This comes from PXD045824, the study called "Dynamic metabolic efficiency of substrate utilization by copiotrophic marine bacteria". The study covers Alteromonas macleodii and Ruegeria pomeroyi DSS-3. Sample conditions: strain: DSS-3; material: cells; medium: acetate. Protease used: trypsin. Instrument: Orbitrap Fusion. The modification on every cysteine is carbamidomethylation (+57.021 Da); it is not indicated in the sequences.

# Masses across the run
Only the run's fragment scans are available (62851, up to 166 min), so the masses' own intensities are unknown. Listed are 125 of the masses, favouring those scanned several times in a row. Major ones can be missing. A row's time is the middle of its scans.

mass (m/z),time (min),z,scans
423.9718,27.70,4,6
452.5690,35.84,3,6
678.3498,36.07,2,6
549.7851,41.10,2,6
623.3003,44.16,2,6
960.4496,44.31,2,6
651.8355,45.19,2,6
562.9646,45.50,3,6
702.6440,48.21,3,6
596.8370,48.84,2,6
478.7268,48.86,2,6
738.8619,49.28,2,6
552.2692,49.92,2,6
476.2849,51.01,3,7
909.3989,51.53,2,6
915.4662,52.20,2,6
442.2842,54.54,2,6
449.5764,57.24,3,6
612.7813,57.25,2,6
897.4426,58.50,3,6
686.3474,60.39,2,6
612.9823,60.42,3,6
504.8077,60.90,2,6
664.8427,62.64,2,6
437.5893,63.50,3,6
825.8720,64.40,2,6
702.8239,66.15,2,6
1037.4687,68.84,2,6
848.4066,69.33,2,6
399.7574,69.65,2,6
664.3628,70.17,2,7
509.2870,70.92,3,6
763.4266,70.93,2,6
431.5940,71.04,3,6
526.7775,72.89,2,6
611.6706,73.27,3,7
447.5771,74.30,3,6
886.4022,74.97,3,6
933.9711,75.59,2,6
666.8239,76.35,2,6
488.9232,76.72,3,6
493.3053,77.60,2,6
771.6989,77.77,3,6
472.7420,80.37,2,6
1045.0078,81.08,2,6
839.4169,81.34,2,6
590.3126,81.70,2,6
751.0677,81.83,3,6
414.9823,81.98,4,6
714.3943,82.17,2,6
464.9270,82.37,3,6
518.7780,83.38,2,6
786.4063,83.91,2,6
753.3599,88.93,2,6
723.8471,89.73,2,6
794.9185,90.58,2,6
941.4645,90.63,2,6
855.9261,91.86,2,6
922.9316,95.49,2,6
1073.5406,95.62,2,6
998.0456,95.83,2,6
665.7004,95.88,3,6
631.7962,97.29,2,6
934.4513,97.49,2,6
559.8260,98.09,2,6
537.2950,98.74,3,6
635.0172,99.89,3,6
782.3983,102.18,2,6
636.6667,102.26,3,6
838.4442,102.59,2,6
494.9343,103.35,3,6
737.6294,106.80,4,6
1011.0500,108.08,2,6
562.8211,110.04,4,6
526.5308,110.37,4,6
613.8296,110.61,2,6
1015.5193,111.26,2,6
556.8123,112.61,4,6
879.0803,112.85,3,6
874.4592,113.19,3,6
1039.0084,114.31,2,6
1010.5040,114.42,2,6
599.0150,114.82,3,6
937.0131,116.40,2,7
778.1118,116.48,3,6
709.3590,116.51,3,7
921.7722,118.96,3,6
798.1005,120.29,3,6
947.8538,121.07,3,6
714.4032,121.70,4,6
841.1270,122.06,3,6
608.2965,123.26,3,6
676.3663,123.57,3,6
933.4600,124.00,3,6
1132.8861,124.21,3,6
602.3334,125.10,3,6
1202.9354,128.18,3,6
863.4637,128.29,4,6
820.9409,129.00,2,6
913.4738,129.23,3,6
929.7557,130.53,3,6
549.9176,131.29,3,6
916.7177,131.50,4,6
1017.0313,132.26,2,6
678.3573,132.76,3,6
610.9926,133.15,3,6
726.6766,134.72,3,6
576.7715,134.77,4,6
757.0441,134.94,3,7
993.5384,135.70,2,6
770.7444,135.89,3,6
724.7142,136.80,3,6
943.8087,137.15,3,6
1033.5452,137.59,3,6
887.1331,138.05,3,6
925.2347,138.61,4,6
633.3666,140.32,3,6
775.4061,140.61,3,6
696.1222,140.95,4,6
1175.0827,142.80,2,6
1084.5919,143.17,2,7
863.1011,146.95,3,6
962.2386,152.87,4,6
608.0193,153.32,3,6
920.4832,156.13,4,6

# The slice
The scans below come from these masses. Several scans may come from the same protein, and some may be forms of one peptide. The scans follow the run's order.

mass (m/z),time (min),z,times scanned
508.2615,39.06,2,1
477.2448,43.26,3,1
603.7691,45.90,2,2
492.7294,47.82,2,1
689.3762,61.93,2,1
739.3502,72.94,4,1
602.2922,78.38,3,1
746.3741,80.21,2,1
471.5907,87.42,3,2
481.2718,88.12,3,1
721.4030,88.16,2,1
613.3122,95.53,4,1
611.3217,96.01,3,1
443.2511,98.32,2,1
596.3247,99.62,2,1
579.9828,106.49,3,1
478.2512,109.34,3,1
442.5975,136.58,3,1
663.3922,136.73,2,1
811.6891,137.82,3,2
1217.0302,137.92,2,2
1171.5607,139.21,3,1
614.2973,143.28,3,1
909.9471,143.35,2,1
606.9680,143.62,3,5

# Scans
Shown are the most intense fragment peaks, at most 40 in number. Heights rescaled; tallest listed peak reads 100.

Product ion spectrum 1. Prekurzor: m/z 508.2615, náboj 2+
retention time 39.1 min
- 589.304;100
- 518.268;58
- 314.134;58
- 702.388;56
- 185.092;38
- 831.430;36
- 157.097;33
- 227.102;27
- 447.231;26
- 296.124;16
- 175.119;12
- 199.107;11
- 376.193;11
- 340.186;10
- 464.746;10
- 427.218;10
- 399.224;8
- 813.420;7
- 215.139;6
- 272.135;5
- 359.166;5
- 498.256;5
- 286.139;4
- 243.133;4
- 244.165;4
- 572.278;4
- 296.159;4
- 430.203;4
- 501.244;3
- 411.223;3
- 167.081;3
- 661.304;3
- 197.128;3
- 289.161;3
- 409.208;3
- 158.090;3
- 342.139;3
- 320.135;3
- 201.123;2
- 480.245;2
Peak assignments: 175.119 is y(1)+ +R, 289.161 is y(2)+ +N, 376.193 is y(3)+ +S, 447.231 is y(4)+ +A, 518.268 is y(5)+ +A, 589.304 is y(6)+ +A, 702.388 is y(7)+ +L, 831.430 is y(8)+ +E, 464.746 is y(9)++ +P, 185.092 is b(2)+ +SP, 314.134 is b(3)+ +E, 427.218 is b(4)+ +L, 498.256 is b(5)+ +A, 158.090 is y(1)-NH3+, 272.135 is y(2)-NH3+, 359.166 is y(3)-NH3+, 430.203 is y(4)-NH3+, 501.244 is y(5)-NH3+, 572.278 is y(6)-NH3+, 813.420 is y(8)-H2O+, 167.081 is b(2)-H2O+, 296.124 is b(3)-H2O+, 409.208 is b(4)-H2O+, 480.245 is b(5)-H2O+, 157.097 is a(2)+, 286.139 is a(3)+, 399.224 is a(4)+, 199.107 is internal PE-CO, 215.139 is internal EL-CO, 227.102 is internal PE, 243.133 is internal EL, 340.186 is internal PEL, 411.223 is internal PELA
Interpretation: SPELAAASNR (99%)
Source protein: Transcriptional regulator, TetR family (SPO3896, Q5LSN9)

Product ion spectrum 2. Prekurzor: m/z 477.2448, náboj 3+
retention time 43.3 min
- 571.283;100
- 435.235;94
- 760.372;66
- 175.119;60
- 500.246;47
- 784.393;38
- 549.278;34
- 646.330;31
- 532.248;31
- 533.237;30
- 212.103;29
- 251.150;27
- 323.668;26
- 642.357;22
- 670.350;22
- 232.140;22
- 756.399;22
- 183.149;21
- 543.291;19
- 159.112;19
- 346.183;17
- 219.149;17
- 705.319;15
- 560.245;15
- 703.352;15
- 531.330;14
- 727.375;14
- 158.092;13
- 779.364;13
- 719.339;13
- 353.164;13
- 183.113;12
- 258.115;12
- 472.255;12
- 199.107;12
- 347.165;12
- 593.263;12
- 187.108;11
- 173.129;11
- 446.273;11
Peak assignments: 175.119 is y(1)+ +R, 435.235 is y(3)+ +PY, 549.278 is y(4)+ +N, 646.330 is y(5)+ +P, 323.668 is y(5)++, 703.352 is y(6)+ +G, 760.372 is y(7)+ +G, 500.246 is b(4)+, 571.283 is b(5)+ +A, 670.350 is b(6)+ +V, 727.375 is b(7)+ +G, 784.393 is b(8)+ +G, 158.092 is y(1)-NH3+, 532.248 is y(4)-NH3+, 543.291 is a(5)+, 642.357 is a(6)+, 756.399 is a(8)+, 212.103 is internal PN
Interpretation: VRDEAVGGPNPYR (99%)
Source protein: Glutathione-dependent peroxiredoxin (SPO2103, Q5LRM2)

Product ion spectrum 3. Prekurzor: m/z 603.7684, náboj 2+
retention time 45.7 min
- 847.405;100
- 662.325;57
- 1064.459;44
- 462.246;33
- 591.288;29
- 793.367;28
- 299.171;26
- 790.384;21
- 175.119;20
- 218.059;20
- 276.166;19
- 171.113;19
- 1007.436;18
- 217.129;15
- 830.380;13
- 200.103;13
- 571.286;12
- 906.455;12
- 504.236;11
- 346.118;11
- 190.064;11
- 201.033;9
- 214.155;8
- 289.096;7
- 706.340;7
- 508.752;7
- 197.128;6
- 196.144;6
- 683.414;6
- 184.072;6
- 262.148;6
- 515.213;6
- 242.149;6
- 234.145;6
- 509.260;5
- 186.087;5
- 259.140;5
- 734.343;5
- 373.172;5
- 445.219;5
Peak assignments: 175.119 is y(1)+ +R, 276.166 is y(2)+ +T, 462.246 is y(3)+ +W, 591.288 is y(4)+ +E, 662.325 is y(5)+ +A, 790.384 is y(6)+ +Q, 847.405 is y(7)+ +G, 1007.436 is y(8)+ +C, 1064.459 is y(9)+ +G, 200.103 is b(3)+ +AAG, 259.140 is y(2)-NH3+, 445.219 is y(3)-NH3+, 830.380 is y(7)-NH3+, 186.087 is internal GQ, 190.064 is internal GC-CO, 218.059 is internal GC, 289.096 is internal AGC, 346.118 is internal CGQ
Interpretation: AAGCGQAEWTR (99%)
Source protein: Purine nucleoside phosphorylase (SPO0906, Q5LUZ6)
Further peaks fit a co-eluting peptide: GIQISTTNQDK/2 at m/z 602.81, with 171.113 is b(2)+, 299.171 is b(3)+, 706.340 is y(6)+, 793.367 is y(7)+, 906.455 is y(8)+

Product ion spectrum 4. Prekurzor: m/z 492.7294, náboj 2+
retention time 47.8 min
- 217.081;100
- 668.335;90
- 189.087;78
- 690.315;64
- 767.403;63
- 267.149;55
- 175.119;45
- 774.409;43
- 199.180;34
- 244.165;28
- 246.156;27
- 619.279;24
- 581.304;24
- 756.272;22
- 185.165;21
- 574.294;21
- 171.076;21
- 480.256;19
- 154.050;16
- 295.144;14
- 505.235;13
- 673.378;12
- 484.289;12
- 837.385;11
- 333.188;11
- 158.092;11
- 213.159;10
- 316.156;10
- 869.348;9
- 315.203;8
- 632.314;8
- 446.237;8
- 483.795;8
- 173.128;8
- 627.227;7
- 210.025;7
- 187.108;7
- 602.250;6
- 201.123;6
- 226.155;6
Peak assignments: 175.119 is y(1)+ +R, 505.235 is y(5)+, 619.279 is y(6)+ +N, 690.315 is y(7)+ +A, 837.385 is y(8)+ +F, 295.144 is b(2)+ +FF, 158.092 is y(1)-NH3+, 602.250 is y(6)-NH3+, 267.149 is a(2)+
Interpretation: FFANGTGDR (99%)
Source protein: Purine nucleoside phosphorylase (SPO0906, Q5LUZ6)
Further peaks fit a co-eluting peptide: SEVSTFSAR/2 at m/z 492.24, with 217.081 is b(2)+, 246.156 is y(2)+, 333.188 is y(3)+, 480.256 is y(4)+, 581.304 is y(5)+, 668.335 is y(6)+, 767.403 is y(7)+

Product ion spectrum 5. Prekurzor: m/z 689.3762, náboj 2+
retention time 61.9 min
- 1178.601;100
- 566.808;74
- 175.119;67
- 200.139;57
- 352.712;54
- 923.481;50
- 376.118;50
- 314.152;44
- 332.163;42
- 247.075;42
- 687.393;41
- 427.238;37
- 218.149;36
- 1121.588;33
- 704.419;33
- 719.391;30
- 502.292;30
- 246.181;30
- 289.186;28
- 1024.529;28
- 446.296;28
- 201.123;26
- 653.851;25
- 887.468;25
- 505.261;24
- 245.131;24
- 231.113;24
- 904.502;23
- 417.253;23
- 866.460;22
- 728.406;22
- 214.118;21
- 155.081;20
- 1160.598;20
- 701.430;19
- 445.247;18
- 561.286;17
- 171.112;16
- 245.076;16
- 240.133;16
Peak assignments: 218.149 is y(2)+ +AK, 289.186 is y(3)+ +A, 505.261 is y(5)+ +SE, 719.391 is y(7)+ +TL, 866.460 is y(8)+ +F, 923.481 is y(9)+ +G, 1024.529 is y(10)+ +T, 1121.588 is y(11)+ +P, 1178.601 is y(12)+ +G, 653.851 is y(13)++ +K, 200.139 is b(2)+ +AK, 1160.598 is b(12)+, 201.123 is y(2)-NH3+, 240.133 is b(3)-NH3+
Interpretation: AKGPTGFTLSEAAK (90%)
Source protein: Transcriptional regulator, TetR family (SPO3896, Q5LSN9)

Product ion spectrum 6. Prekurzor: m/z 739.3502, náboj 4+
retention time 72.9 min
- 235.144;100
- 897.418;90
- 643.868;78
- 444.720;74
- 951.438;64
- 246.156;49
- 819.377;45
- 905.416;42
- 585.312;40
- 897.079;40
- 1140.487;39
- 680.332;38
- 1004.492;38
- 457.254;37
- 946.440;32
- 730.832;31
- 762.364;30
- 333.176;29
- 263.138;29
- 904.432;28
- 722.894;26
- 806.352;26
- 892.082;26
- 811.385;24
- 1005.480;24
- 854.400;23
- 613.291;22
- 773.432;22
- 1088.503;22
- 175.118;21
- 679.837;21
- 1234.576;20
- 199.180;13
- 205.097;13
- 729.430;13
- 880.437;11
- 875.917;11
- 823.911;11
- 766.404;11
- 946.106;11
Peak assignments: no assignments
Interpretation: unidentified

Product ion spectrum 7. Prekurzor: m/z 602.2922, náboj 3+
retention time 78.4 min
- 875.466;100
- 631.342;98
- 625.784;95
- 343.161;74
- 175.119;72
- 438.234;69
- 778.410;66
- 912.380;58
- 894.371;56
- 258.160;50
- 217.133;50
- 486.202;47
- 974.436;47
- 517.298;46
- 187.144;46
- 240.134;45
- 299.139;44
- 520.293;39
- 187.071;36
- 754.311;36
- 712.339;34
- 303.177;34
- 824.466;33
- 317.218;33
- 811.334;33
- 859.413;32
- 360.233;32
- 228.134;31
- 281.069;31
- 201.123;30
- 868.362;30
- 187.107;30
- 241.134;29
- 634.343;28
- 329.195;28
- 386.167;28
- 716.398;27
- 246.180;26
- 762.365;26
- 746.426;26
Peak assignments: 246.180 is y(2)+ +VK, 317.218 is y(3)+ +A, 517.298 is y(5)+ +AE, 631.342 is y(6)+ +N, 778.410 is y(7)+ +F, 875.466 is y(8)+ +P, 438.234 is y(8)++, 187.071 is b(2)+ +EG, 754.311 is b(7)-H2O+, 811.334 is b(8)-H2O+, 912.380 is b(9)-H2O+, 386.167 is internal NAEA
Interpretation: EGVSFHDGTPFNAEAVK (90%)
Source protein: Peptide/opine/nickel uptake family ABC transporter, periplasmic substrate-binding protein (SPO2554, Q5LQD6)

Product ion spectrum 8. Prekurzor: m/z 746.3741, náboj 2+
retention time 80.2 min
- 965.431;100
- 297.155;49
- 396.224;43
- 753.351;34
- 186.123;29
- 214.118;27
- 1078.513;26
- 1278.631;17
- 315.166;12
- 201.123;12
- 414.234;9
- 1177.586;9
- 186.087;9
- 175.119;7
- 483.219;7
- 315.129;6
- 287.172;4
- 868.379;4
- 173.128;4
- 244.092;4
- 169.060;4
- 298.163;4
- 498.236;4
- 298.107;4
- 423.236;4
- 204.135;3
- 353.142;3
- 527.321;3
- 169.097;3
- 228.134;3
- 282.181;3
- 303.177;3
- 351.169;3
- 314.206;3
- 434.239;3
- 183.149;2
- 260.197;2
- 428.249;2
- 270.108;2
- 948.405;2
Peak assignments: 175.119 is y(1)+ +R, 423.236 is y(3)+ +FT, 753.351 is y(7)+, 868.379 is y(8)+ +D, 965.431 is y(9)+ +P, 483.219 is y(9)++, 1078.513 is y(10)+ +I, 1177.586 is y(11)+ +V, 1278.631 is y(12)+ +T, 214.118 is b(2)+ +NV, 315.166 is b(3)+ +T, 414.234 is b(4)+ +V, 527.321 is b(5)+ +I, 948.405 is y(9)-NH3+, 297.155 is b(3)-H2O+, 396.224 is b(4)-H2O+, 186.123 is a(2)+, 287.172 is a(3)+, 173.128 is internal VT-CO, 201.123 is internal VT, 270.108 is internal PDG, 314.206 is internal TVI
Interpretation: NVTVIPDGSGEFTR (99%)
Source protein: Glutathione-dependent peroxiredoxin (SPO2103, Q5LRM2)

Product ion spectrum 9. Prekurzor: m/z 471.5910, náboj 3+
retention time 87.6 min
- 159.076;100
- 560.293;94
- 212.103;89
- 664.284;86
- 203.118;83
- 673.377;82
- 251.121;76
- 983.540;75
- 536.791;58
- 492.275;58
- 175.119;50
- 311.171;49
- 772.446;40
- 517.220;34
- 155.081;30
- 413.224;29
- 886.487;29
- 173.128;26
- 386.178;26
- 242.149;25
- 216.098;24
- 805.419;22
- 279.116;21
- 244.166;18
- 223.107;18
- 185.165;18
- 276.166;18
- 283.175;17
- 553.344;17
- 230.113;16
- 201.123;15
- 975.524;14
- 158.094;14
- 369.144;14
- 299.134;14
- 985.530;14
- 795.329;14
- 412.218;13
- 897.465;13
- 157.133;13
Peak assignments: 175.119 is y(1)+ +R, 276.166 is y(2)+ +T, 413.224 is y(3)+ +H, 560.293 is y(4)+ +F, 673.377 is y(5)+ +I, 772.446 is y(6)+ +V, 886.487 is y(7)+ +N, 983.540 is y(8)+ +P, 492.275 is y(8)++, 159.076 is b(2)+ +TG, 230.113 is b(3)+ +A, 158.094 is y(1)-NH3+, 212.103 is b(3)-H2O+, 299.134 is b(4)-H2O+, 412.218 is b(5)-H2O+, 173.128 is internal SL-CO, 201.123 is internal SL, 216.098 is internal GAS, 311.171 is internal PNV
Interpretation: TGASLPNVIFHTR (99%)
Source protein: Glutathione-dependent peroxiredoxin (SPO2103, Q5LRM2)

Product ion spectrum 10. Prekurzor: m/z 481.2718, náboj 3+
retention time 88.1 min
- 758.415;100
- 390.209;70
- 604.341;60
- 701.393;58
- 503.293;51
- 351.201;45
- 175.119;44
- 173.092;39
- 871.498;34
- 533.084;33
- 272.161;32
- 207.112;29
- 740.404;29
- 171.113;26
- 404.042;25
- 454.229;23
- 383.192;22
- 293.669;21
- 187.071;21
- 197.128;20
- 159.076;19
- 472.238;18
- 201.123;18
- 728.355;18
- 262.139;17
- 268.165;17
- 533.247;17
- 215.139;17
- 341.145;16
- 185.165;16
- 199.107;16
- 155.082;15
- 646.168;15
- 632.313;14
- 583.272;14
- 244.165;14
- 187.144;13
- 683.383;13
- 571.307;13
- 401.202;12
Peak assignments: 175.119 is y(1)+ +R, 390.209 is y(3)+ +SQ, 503.293 is y(4)+ +I, 604.341 is y(5)+ +T, 701.393 is y(6)+ +P, 351.201 is y(6)++, 758.415 is y(7)+ +G, 871.498 is y(8)+ +I, 187.071 is b(2)+ +AD, 401.202 is b(4)+ +IT, 472.238 is b(5)+ +A, 571.307 is b(6)+ +V, 293.669 is y(5)-H2O++, 683.383 is y(6)-H2O+, 740.404 is y(7)-H2O+, 383.192 is b(4)-H2O+, 454.229 is b(5)-H2O+, 159.076 is a(2)+, 272.161 is a(3)+, 155.082 is internal GP, 171.113 is internal AV, 173.092 is internal TA, 187.144 is internal IT-CO, 197.128 is internal IT-H2O, 199.107 is internal PT, 201.123 is internal IS, 215.139 is internal IT, 268.165 is internal IGP
Interpretation: ADITAVIGPTISQR (99%)
Source protein: Purine nucleoside phosphorylase (SPO0906, Q5LUZ6)

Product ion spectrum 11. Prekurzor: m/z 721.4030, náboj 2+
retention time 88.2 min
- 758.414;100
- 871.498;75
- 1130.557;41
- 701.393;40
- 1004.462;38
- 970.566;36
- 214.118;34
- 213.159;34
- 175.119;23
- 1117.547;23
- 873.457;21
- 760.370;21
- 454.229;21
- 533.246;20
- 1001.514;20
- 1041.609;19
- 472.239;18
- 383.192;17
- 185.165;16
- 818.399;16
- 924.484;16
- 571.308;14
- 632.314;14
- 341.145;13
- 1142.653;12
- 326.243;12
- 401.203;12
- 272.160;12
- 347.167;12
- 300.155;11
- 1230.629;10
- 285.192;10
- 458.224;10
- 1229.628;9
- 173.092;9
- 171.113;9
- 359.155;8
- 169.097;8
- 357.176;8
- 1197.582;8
The same neutral mass as scan 10, in a different charge state and at about the same time. Recurring here: that scan's b(4)+, b(5)+, b(6)+, y(1)+, y(6)+, y(7)+ and y(8)+.
Peak assignments: 175.119 is y(1)+ +R, 701.393 is y(6)+, 758.414 is y(7)+ +G, 871.498 is y(8)+ +I, 970.566 is y(9)+ +V, 1041.609 is y(10)+ +A, 1142.653 is y(11)+ +T, 300.155 is b(3)+ +ADI, 401.203 is b(4)+ +T, 472.239 is b(5)+ +A, 571.308 is b(6)+ +V, 383.192 is b(4)-H2O+, 454.229 is b(5)-H2O+, 272.160 is a(3)+, 171.113 is internal AV, 173.092 is internal TA, 185.165 is internal VI-CO, 213.159 is internal VI
Interpretation: ADITAVIGPTISQR (99%)
Source protein: Purine nucleoside phosphorylase (SPO0906, Q5LUZ6)
Further peaks fit a co-eluting peptide: AAAVEQLQVWGDR/2 at m/z 721.87, with 214.118 is b(3)+, 347.167 is y(3)+, 533.246 is y(4)+, 632.314 is y(5)+, 760.370 is y(6)+, 873.457 is y(7)+, 1001.514 is y(8)+, 1130.557 is y(9)+, 1229.628 is y(10)+

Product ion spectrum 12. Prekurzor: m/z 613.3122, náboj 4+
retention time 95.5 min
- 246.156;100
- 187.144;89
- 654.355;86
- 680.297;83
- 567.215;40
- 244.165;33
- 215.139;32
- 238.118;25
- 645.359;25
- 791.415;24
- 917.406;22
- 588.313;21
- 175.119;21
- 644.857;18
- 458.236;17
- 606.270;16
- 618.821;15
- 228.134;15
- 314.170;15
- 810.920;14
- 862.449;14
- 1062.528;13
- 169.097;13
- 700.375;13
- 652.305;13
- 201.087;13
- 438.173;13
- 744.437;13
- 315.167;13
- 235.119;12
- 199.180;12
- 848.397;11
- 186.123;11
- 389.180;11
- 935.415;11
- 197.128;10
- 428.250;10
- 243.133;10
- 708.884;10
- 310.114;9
Peak assignments: 175.119 is y(1)+ +R, 246.156 is y(2)+ +A, 458.236 is y(4)+ +PD, 654.355 is y(6)+ +PV, 791.415 is y(7)+ +H, 862.449 is y(8)+ +A, 1062.528 is y(10)+ +EA, 588.313 is y(11)++ +I, 644.857 is y(12)++ +L, 708.884 is y(13)++ +Q, 310.114 is b(3)+ +DGH, 438.173 is b(5)+ +GA, 567.215 is b(6)+ +E, 680.297 is b(7)+ +L, 389.180 is b(8)++ +P, 848.397 is b(9)+ +A, 935.415 is b(10)+ +S, 700.375 is y(13)-NH3++, 917.406 is b(10)-H2O+, 652.305 is a(7)+, 169.097 is internal PA, 197.128 is internal PV, 201.087 is internal AE, 215.139 is internal EL-CO, 228.134 is internal VQ, 235.119 is internal HP, 243.133 is internal EL, 314.170 is internal AEL, 315.167 is internal SVQ, 428.250 is internal SVQL, 645.359 is y(12)++ M+1
Interpretation: DGHGAELPASVQLIEAAHPVPDAR (90%)
Source protein: MOFRL family protein (SPO2993, Q5LP57)

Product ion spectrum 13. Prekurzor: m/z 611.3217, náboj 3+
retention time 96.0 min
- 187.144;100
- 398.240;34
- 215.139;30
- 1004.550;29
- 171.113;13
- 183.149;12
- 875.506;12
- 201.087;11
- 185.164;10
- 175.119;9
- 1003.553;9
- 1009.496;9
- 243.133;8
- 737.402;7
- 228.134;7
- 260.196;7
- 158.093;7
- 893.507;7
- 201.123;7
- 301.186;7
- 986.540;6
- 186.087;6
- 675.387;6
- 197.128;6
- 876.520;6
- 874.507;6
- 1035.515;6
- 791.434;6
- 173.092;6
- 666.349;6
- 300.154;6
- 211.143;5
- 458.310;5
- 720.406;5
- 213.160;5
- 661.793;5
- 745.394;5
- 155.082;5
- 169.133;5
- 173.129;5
Peak assignments: 301.186 is y(3)+ +PGK, 398.240 is y(4)+ +P, 171.113 is b(2)+ +AV, 745.394 is y(7)-H2O+, 666.349 is b(7)-NH3+
Interpretation: AVLEQAAADLSDHIPPGK (60%)
Source protein: Transcriptional regulator, TetR family (SPO3896, Q5LSN9), if the peptide is right

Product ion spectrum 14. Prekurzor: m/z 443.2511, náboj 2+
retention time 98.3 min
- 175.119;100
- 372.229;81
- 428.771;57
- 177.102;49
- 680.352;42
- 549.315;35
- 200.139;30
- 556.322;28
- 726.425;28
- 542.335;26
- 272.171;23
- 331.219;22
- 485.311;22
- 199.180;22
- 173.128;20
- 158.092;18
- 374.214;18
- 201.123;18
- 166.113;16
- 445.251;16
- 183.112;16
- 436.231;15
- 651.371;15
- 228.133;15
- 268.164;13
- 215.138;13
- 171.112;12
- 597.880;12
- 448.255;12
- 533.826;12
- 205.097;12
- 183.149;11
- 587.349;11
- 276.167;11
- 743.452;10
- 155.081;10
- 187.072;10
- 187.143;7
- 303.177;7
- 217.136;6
Peak assignments: no assignments
Interpretation: unidentified

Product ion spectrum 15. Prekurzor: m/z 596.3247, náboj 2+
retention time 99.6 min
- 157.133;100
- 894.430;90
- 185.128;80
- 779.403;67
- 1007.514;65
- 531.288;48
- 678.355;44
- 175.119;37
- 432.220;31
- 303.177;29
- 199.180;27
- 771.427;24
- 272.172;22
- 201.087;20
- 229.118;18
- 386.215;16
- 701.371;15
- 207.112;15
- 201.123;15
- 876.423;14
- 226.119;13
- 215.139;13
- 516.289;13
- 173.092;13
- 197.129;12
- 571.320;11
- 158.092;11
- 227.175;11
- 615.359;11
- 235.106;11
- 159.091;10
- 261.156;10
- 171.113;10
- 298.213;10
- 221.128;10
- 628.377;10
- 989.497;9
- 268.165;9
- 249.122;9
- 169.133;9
Peak assignments: 175.119 is y(1)+ +R, 303.177 is y(3)+ +AG, 432.220 is y(4)+ +E, 531.288 is y(5)+ +V, 678.355 is y(6)+ +F, 779.403 is y(7)+ +T, 894.430 is y(8)+ +D, 1007.514 is y(9)+ +L, 185.128 is b(2)+ +AL, 298.213 is b(3)+ +L, 158.092 is y(1)-NH3+, 876.423 is y(8)-H2O+, 989.497 is y(9)-H2O+, 157.133 is a(2)+, 173.092 is internal EA-CO, 199.180 is internal LL-CO, 201.087 is internal EA, 201.123 is internal LD-CO, 221.128 is internal TF-CO, 227.175 is internal LL, 229.118 is internal LD, 249.122 is internal TF
Interpretation: ALLDTFVEAGR (90%)
Source protein: Aspartate/glutamate racemase family protein (SPOA0416, Q5LKG5)

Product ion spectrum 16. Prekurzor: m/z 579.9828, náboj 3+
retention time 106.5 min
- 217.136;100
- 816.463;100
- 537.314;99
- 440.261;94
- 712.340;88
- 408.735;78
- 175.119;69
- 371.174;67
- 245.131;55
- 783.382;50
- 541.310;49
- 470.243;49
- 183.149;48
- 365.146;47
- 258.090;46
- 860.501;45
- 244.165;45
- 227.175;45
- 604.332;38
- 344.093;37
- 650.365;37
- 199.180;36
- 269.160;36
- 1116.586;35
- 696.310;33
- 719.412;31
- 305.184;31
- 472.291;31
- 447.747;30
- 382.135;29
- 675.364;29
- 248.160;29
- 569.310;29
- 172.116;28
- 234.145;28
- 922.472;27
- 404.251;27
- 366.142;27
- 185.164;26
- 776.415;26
Peak assignments: 248.160 is y(2)+ +TK, 719.412 is y(6)+, 816.463 is y(7)+ +P, 408.735 is y(7)++, 712.340 is b(7)+, 922.472 is b(9)+ +PL, 371.174 is internal LPC, 470.243 is internal PCLV, 569.310 is internal PCLVV
Interpretation: AALDHFGPLPCLVVTK (90%)
Source protein: MOFRL family protein (SPO2993, Q5LP57)
Further peaks fit a co-eluting peptide: MLVQRPIYDQAVETAAEVASK/4 at m/z 580.56, with 234.145 is y(2)+, 245.131 is b(2)+, 305.184 is y(3)+, 404.251 is y(4)+, 604.332 is y(6)+, 675.364 is y(7)+, 776.415 is y(8)+, 1116.586 is b(9)+

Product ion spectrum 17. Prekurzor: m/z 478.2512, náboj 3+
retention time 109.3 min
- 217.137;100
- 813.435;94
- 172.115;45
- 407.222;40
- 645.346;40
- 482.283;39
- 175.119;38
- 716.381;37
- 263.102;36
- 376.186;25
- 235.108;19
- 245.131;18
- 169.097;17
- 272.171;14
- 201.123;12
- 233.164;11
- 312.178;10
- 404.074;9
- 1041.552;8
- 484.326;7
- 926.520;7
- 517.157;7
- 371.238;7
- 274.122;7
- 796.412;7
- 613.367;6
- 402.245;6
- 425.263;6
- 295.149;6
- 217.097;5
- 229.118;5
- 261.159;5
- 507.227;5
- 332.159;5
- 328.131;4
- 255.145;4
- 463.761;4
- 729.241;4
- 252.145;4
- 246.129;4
Peak assignments: 175.119 is y(1)+ +R, 312.178 is y(2)+ +H, 425.263 is y(3)+ +L, 482.283 is y(4)+ +G, 645.346 is y(5)+ +Y, 716.381 is y(6)+ +A, 813.435 is y(7)+ +P, 407.222 is y(7)++, 926.520 is y(8)+ +L, 463.761 is y(8)++, 1041.552 is y(9)+ +D, 245.131 is b(2)+ +ML, 507.227 is b(4)+ +FD, 295.149 is y(2)-NH3+, 796.412 is y(7)-NH3+, 217.137 is a(2)+, 169.097 is internal PA, 201.123 is internal DL-CO, 229.118 is internal DL, 233.164 is internal LF-CO, 235.108 is internal AY, 261.159 is internal LF, 263.102 is internal FD, 332.159 is internal PAY, 376.186 is internal LFD
Interpretation: MLFDLPAYGLHR (99%)
Source protein: Purine nucleoside phosphorylase (SPO0906, Q5LUZ6)

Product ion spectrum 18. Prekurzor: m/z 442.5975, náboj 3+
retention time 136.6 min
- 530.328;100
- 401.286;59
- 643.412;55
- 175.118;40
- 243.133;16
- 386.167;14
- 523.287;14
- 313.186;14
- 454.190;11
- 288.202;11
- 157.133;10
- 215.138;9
Peak assignments: 175.118 is y(1)+ +R, 288.202 is y(2)+ +I, 401.286 is y(3)+ +L, 530.328 is y(4)+ +E, 643.412 is y(5)+ +L, 313.186 is b(3)+ +QAL, 523.287 is b(5)-H2O+, 215.138 is internal LE-CO, 243.133 is internal LE
Interpretation: QALIDAALELIR (99%)
Source protein: Transcriptional regulator, TetR family (SPO3896, Q5LSN9)

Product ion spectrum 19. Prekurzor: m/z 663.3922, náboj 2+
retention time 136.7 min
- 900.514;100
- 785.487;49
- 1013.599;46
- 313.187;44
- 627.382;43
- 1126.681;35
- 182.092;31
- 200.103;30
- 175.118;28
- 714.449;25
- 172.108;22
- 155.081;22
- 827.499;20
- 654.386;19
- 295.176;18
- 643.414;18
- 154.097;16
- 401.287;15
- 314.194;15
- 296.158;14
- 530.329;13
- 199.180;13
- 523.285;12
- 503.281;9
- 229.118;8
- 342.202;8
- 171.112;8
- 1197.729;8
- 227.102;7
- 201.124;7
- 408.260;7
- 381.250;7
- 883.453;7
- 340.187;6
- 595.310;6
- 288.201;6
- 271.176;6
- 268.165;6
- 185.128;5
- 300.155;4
Same neutral mass as scan 18, in a different charge state and at about the same time. Shared peaks include that scan's b(3)+, y(1)+, y(2)+, y(3)+, y(4)+ and y(5)+.
Peak assignments: 175.118 is y(1)+ +R, 288.201 is y(2)+ +I, 401.287 is y(3)+ +L, 530.329 is y(4)+ +E, 643.414 is y(5)+ +L, 714.449 is y(6)+ +A, 785.487 is y(7)+ +A, 900.514 is y(8)+ +D, 1013.599 is y(9)+ +I, 1126.681 is y(10)+ +L, 1197.729 is y(11)+ +A, 200.103 is b(2)+ +QA, 313.187 is b(3)+ +L, 271.176 is y(2)-NH3+, 182.092 is b(2)-H2O+, 295.176 is b(3)-H2O+, 296.158 is b(3)-NH3+, 408.260 is b(4)-H2O+, 523.285 is b(5)-H2O+, 595.310 is b(6)-NH3+, 172.108 is a(2)+, 654.386 is p-H2O++, 185.128 is internal AL, 201.124 is internal ID-CO, 229.118 is internal ID, 300.155 is internal IDA, 342.202 is internal LID
Interpretation: QALIDAALELIR (99%)
Source protein: Transcriptional regulator, TetR family (SPO3896, Q5LSN9)

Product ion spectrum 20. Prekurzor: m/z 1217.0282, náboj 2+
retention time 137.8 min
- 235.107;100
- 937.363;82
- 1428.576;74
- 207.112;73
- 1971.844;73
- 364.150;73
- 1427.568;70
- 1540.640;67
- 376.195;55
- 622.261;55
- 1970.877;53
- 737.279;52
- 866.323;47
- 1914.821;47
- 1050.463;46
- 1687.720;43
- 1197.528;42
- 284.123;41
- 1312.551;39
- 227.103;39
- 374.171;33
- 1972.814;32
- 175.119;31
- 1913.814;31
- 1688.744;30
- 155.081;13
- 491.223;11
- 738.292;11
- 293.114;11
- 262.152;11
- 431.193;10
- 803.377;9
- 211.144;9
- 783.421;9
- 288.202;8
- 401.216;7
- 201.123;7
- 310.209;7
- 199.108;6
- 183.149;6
Peak assignments: 175.119 is y(1)+ +R, 262.152 is y(2)+ +S, 376.195 is y(3)+ +N, 491.223 is y(4)+ +D, 622.261 is y(5)+ +M, 737.279 is y(6)+ +D, 866.323 is y(7)+ +E, 937.363 is y(8)+ +A, 1050.463 is y(9)+ +L, 1197.528 is y(10)+ +F, 1312.551 is y(11)+ +D, 1427.568 is y(12)+ +D, 1540.640 is y(13)+ +L, 1687.720 is y(14)+ +F, 1913.814 is y(16)+ +PE, 1970.877 is y(17)+ +G, 235.107 is b(2)+ +AY, 364.150 is b(3)+ +E, 207.112 is a(2)+, 155.081 is internal GP, 199.108 is internal PE-CO, 227.103 is internal PE, 284.123 is internal GPE, 293.114 is internal YE, 374.171 is internal PEF, 431.193 is internal GPEF, 1428.576 is y(12)+ M+1, 1914.821 is y(16)+ M+1
Interpretation: AYEVGPEFLDDFLAEDMDNSR (99%)
Source protein: Purine nucleoside phosphorylase (SPO0906, Q5LUZ6)

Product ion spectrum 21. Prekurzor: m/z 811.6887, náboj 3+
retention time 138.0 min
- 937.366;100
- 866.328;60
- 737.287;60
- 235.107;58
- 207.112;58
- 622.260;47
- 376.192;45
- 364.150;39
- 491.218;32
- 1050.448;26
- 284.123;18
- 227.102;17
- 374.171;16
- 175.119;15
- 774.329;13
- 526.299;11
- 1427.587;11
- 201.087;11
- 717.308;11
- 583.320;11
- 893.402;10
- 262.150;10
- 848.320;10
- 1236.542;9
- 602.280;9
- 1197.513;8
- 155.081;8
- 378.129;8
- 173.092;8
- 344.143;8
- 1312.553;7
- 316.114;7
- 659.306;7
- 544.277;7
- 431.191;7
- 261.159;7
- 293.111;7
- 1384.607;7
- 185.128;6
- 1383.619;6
Same neutral mass as scan 20, in a different charge state and at about the same time. Shared peaks include that scan's y(4)+, y(5)+, y(6)+, y(7)+, y(8)+, y(9)+, y(10)+ and y(11)+.
Peak assignments: 175.119 is y(1)+ +R, 262.150 is y(2)+ +S, 376.192 is y(3)+ +N, 491.218 is y(4)+ +D, 622.260 is y(5)+ +M, 737.287 is y(6)+ +D, 866.328 is y(7)+ +E, 937.366 is y(8)+ +A, 1050.448 is y(9)+ +L, 1197.513 is y(10)+ +F, 1312.553 is y(11)+ +D, 235.107 is b(2)+ +AY, 364.150 is b(3)+ +E, 893.402 is b(8)+, 1236.542 is b(11)+ +LDD, 1383.619 is b(12)+ +F, 848.320 is y(7)-H2O+, 207.112 is a(2)+, 155.081 is internal GP, 173.092 is internal AE-CO, 185.128 is internal LA, 201.087 is internal AE, 227.102 is internal PE, 261.159 is internal FL, 284.123 is internal GPE, 293.111 is internal YE, 316.114 is internal AED, 344.143 is internal LDD, 374.171 is internal PEF, 378.129 is internal DDF, 431.191 is internal GPEF, 602.280 is internal PEFLD, 717.308 is internal PEFLDD
Interpretation: AYEVGPEFLDDFLAEDMDNSR (99%)
Source protein: Purine nucleoside phosphorylase (SPO0906, Q5LUZ6)

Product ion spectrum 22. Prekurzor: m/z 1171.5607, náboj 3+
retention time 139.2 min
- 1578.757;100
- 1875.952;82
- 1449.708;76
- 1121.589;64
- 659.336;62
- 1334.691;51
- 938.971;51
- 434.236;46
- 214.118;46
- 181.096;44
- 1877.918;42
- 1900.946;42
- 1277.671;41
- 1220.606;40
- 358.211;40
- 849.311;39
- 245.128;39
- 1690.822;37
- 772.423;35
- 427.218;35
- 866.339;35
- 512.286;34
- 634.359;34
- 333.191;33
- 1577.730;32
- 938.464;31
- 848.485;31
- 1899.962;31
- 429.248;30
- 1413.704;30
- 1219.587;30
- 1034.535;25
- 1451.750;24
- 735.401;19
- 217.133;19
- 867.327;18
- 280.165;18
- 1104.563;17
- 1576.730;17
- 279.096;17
Peak assignments: no assignments
Interpretation: no peptide assigned
Some peaks fit a peptide that may have been co-isolated: YDENGGMVPFLATEIPTVENGGVSADLTSITWK/3 at m/z 1171.23, with 279.096 is b(2)+, 333.191 is y(2)+, 634.359 is y(5)+, 735.401 is y(6)+, 848.485 is y(7)+, 866.339 is b(8)+, 1121.589 is y(10)+, 1277.671 is y(12)+, 1334.691 is y(13)+

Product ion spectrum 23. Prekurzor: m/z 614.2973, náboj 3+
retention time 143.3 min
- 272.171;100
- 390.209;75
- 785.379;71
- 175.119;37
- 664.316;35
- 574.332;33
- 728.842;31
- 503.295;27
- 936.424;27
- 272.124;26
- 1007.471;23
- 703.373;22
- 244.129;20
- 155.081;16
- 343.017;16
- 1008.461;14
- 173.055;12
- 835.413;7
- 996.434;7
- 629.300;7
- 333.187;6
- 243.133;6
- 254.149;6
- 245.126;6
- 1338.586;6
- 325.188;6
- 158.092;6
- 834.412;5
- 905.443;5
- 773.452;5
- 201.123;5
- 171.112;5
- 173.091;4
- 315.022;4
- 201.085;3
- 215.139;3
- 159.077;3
Peak assignments: 175.119 is y(1)+ +R, 333.187 is y(3)+ +AS, 390.209 is y(4)+ +G, 503.295 is y(5)+ +L, 574.332 is y(6)+ +A, 703.373 is y(7)+ +E, 834.412 is y(8)+ +M, 905.443 is y(9)+ +A, 664.316 is y(13)++, 728.842 is y(14)++ +E, 785.379 is y(15)++ +L, 173.055 is b(2)+ +DG, 272.124 is b(3)+ +V, 936.424 is b(9)+, 1007.471 is b(10)+ +A, 1338.586 is b(13)+ +MEA, 158.092 is y(1)-NH3+, 245.126 is y(2)-NH3+, 244.129 is a(3)+, 155.081 is internal AT-H2O, 159.077 is internal AS, 171.112 is internal LG, 173.091 is internal AT, 201.085 is internal EA, 215.139 is internal TL, 243.133 is internal LE
Interpretation: DGVLEATLDAMEALGASR with a sodium ion in place of a proton (+21.982 Da); the site is not settled (90%)
Source protein: Purine nucleoside phosphorylase (SPO0906, Q5LUZ6)

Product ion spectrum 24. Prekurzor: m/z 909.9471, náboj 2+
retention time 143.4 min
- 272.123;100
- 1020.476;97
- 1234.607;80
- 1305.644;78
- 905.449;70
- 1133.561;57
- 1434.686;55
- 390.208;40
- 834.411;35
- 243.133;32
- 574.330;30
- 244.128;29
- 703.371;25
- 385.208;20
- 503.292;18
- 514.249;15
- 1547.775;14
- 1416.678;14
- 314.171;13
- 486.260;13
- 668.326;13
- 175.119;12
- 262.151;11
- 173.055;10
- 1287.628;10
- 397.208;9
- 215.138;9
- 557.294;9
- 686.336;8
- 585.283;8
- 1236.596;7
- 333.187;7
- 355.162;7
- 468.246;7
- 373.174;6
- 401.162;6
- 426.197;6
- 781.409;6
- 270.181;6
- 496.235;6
Relative to scan 23, the neutral mass is about 21.99 Da lighter. Shared peaks include scan 23's y(1)+, y(3)+, y(4)+, y(5)+, y(6)+, y(7)+, y(8)+ and y(9)+.
Peak assignments: 175.119 is y(1)+ +R, 262.151 is y(2)+ +S, 333.187 is y(3)+ +A, 390.208 is y(4)+ +G, 503.292 is y(5)+ +L, 574.330 is y(6)+ +A, 703.371 is y(7)+ +E, 834.411 is y(8)+ +M, 905.449 is y(9)+ +A, 1020.476 is y(10)+ +D, 1133.561 is y(11)+ +L, 1234.607 is y(12)+ +T, 1305.644 is y(13)+ +A, 1434.686 is y(14)+ +E, 1547.775 is y(15)+ +L, 173.055 is b(2)+ +DG, 272.123 is b(3)+ +V, 385.208 is b(4)+ +L, 514.249 is b(5)+ +E, 585.283 is b(6)+ +A, 686.336 is b(7)+ +T, 1287.628 is y(13)-H2O+, 1416.678 is y(14)-H2O+, 496.235 is b(5)-H2O+, 668.326 is b(7)-H2O+, 781.409 is b(8)-H2O+, 244.128 is a(3)+, 557.294 is a(6)+, 215.138 is internal TL, 243.133 is internal LE, 270.181 is internal GVL, 314.171 is internal LEA
Interpretation: DGVLEATLDAMEALGASR (99%)
Source protein: Purine nucleoside phosphorylase (SPO0906, Q5LUZ6)

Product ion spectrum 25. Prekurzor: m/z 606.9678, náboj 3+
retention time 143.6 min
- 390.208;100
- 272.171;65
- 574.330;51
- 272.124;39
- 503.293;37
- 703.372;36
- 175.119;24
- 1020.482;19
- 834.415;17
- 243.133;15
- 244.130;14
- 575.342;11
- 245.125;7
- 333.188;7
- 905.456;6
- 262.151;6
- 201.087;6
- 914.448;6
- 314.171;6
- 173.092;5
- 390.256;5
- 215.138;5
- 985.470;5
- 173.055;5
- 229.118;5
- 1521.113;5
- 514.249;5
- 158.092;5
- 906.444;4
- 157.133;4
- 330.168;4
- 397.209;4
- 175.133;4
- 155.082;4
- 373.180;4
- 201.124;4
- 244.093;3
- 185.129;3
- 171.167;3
Same neutral mass as scan 24, at another charge and at about the same time. Shared peaks include that scan's y(3)+, y(4)+, y(5)+, y(6)+, y(7)+, y(8)+, y(9)+ and y(10)+.
Peak assignments: 175.119 is y(1)+ +R, 262.151 is y(2)+ +S, 333.188 is y(3)+ +A, 390.208 is y(4)+ +G, 503.293 is y(5)+ +L, 574.330 is y(6)+ +A, 703.372 is y(7)+ +E, 834.415 is y(8)+ +M, 905.456 is y(9)+ +A, 1020.482 is y(10)+ +D, 173.055 is b(2)+ +DG, 272.124 is b(3)+ +V, 514.249 is b(5)+ +LE, 914.448 is b(9)+, 985.470 is b(10)+ +A, 158.092 is y(1)-NH3+, 245.125 is y(2)-NH3+, 373.180 is y(4)-NH3+, 244.130 is a(3)+, 155.082 is internal AT-H2O, 157.133 is internal AL-CO, 173.092 is internal AT, 185.129 is internal AL, 201.087 is internal EA, 201.124 is internal LD-CO, 215.138 is internal TL, 229.118 is internal LD, 243.133 is internal LE, 314.171 is internal LEA, 330.168 is internal TLD
Interpretation: DGVLEATLDAMEALGASR (99%)
Source protein: Purine nucleoside phosphorylase (SPO0906, Q5LUZ6)

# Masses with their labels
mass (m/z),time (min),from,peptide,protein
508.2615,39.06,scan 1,SPELAAASNR,"Transcriptional regulator, TetR family (Q5LSN9)"
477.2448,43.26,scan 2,VRDEAVGGPNPYR,Glutathione-dependent peroxiredoxin (Q5LRM2)
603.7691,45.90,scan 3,AAGCGQAEWTR,Purine nucleoside phosphorylase (Q5LUZ6)
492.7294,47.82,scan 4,FFANGTGDR,Purine nucleoside phosphorylase (Q5LUZ6)
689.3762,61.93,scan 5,AKGPTGFTLSEAAK,"Transcriptional regulator, TetR family (Q5LSN9)"
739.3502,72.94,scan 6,unknown,-
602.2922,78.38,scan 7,EGVSFHDGTPFNAEAVK,"Peptide/opine/nickel uptake family ABC transporter, periplasmic substrate-binding protein (Q5LQD6)"
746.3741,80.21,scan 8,NVTVIPDGSGEFTR,Glutathione-dependent peroxiredoxin (Q5LRM2)
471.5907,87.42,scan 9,TGASLPNVIFHTR,Glutathione-dependent peroxiredoxin (Q5LRM2)
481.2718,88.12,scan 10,ADITAVIGPTISQR,Purine nucleoside phosphorylase (Q5LUZ6)
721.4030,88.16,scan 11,ADITAVIGPTISQR,Purine nucleoside phosphorylase (Q5LUZ6)
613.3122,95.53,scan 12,DGHGAELPASVQLIEAAHPVPDAR,MOFRL family protein (Q5LP57)
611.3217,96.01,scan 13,AVLEQAAADLSDHIPPGK (uncertain),"Transcriptional regulator, TetR family (Q5LSN9), if the peptide is right"
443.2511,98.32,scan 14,unknown,-
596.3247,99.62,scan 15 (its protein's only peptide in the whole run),ALLDTFVEAGR,Aspartate/glutamate racemase family protein (Q5LKG5) (rests on one peptide)
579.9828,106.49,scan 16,AALDHFGPLPCLVVTK,MOFRL family protein (Q5LP57)
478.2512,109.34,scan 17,MLFDLPAYGLHR,Purine nucleoside phosphorylase (Q5LUZ6)
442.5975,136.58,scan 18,QALIDAALELIR,"Transcriptional regulator, TetR family (Q5LSN9)"
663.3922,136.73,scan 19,QALIDAALELIR,"Transcriptional regulator, TetR family (Q5LSN9)"
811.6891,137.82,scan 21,AYEVGPEFLDDFLAEDMDNSR,Purine nucleoside phosphorylase (Q5LUZ6)
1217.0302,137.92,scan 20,AYEVGPEFLDDFLAEDMDNSR,Purine nucleoside phosphorylase (Q5LUZ6)
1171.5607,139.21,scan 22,unknown,-
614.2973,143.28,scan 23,DGVLEATLDAMEALGASR + a sodium ion in place of a proton (+21.982 Da) (site open),Purine nucleoside phosphorylase (Q5LUZ6)
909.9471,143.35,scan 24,DGVLEATLDAMEALGASR,Purine nucleoside phosphorylase (Q5LUZ6)
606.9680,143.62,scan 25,DGVLEATLDAMEALGASR,Purine nucleoside phosphorylase (Q5LUZ6)

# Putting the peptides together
- Scans 1, 5, 18 and 19: 3 peptides of Transcriptional regulator, TetR family (SPO3896, Q5LSN9). These scans cover residues 13-38 and 119-128 of its 203 residues. Scan 13 may belong here too.
- Scans 2, 8 and 9: 3 peptides of Glutathione-dependent peroxiredoxin (SPO2103, Q5LRM2). These scans cover residues 3-28 and 101-114 of its 182 residues.
- Scans 3, 4, 10, 11, 17, 20, 21, 23, 24 and 25: 6 peptides of Purine nucleoside phosphorylase (SPO0906, Q5LUZ6). These scans cover residues 132-205 and 208-218 of its 251 residues.
- Scans 12 and 16: 2 peptides of MOFRL family protein (SPO2993, Q5LP57). These scans cover residues 51-90 of its 368 residues.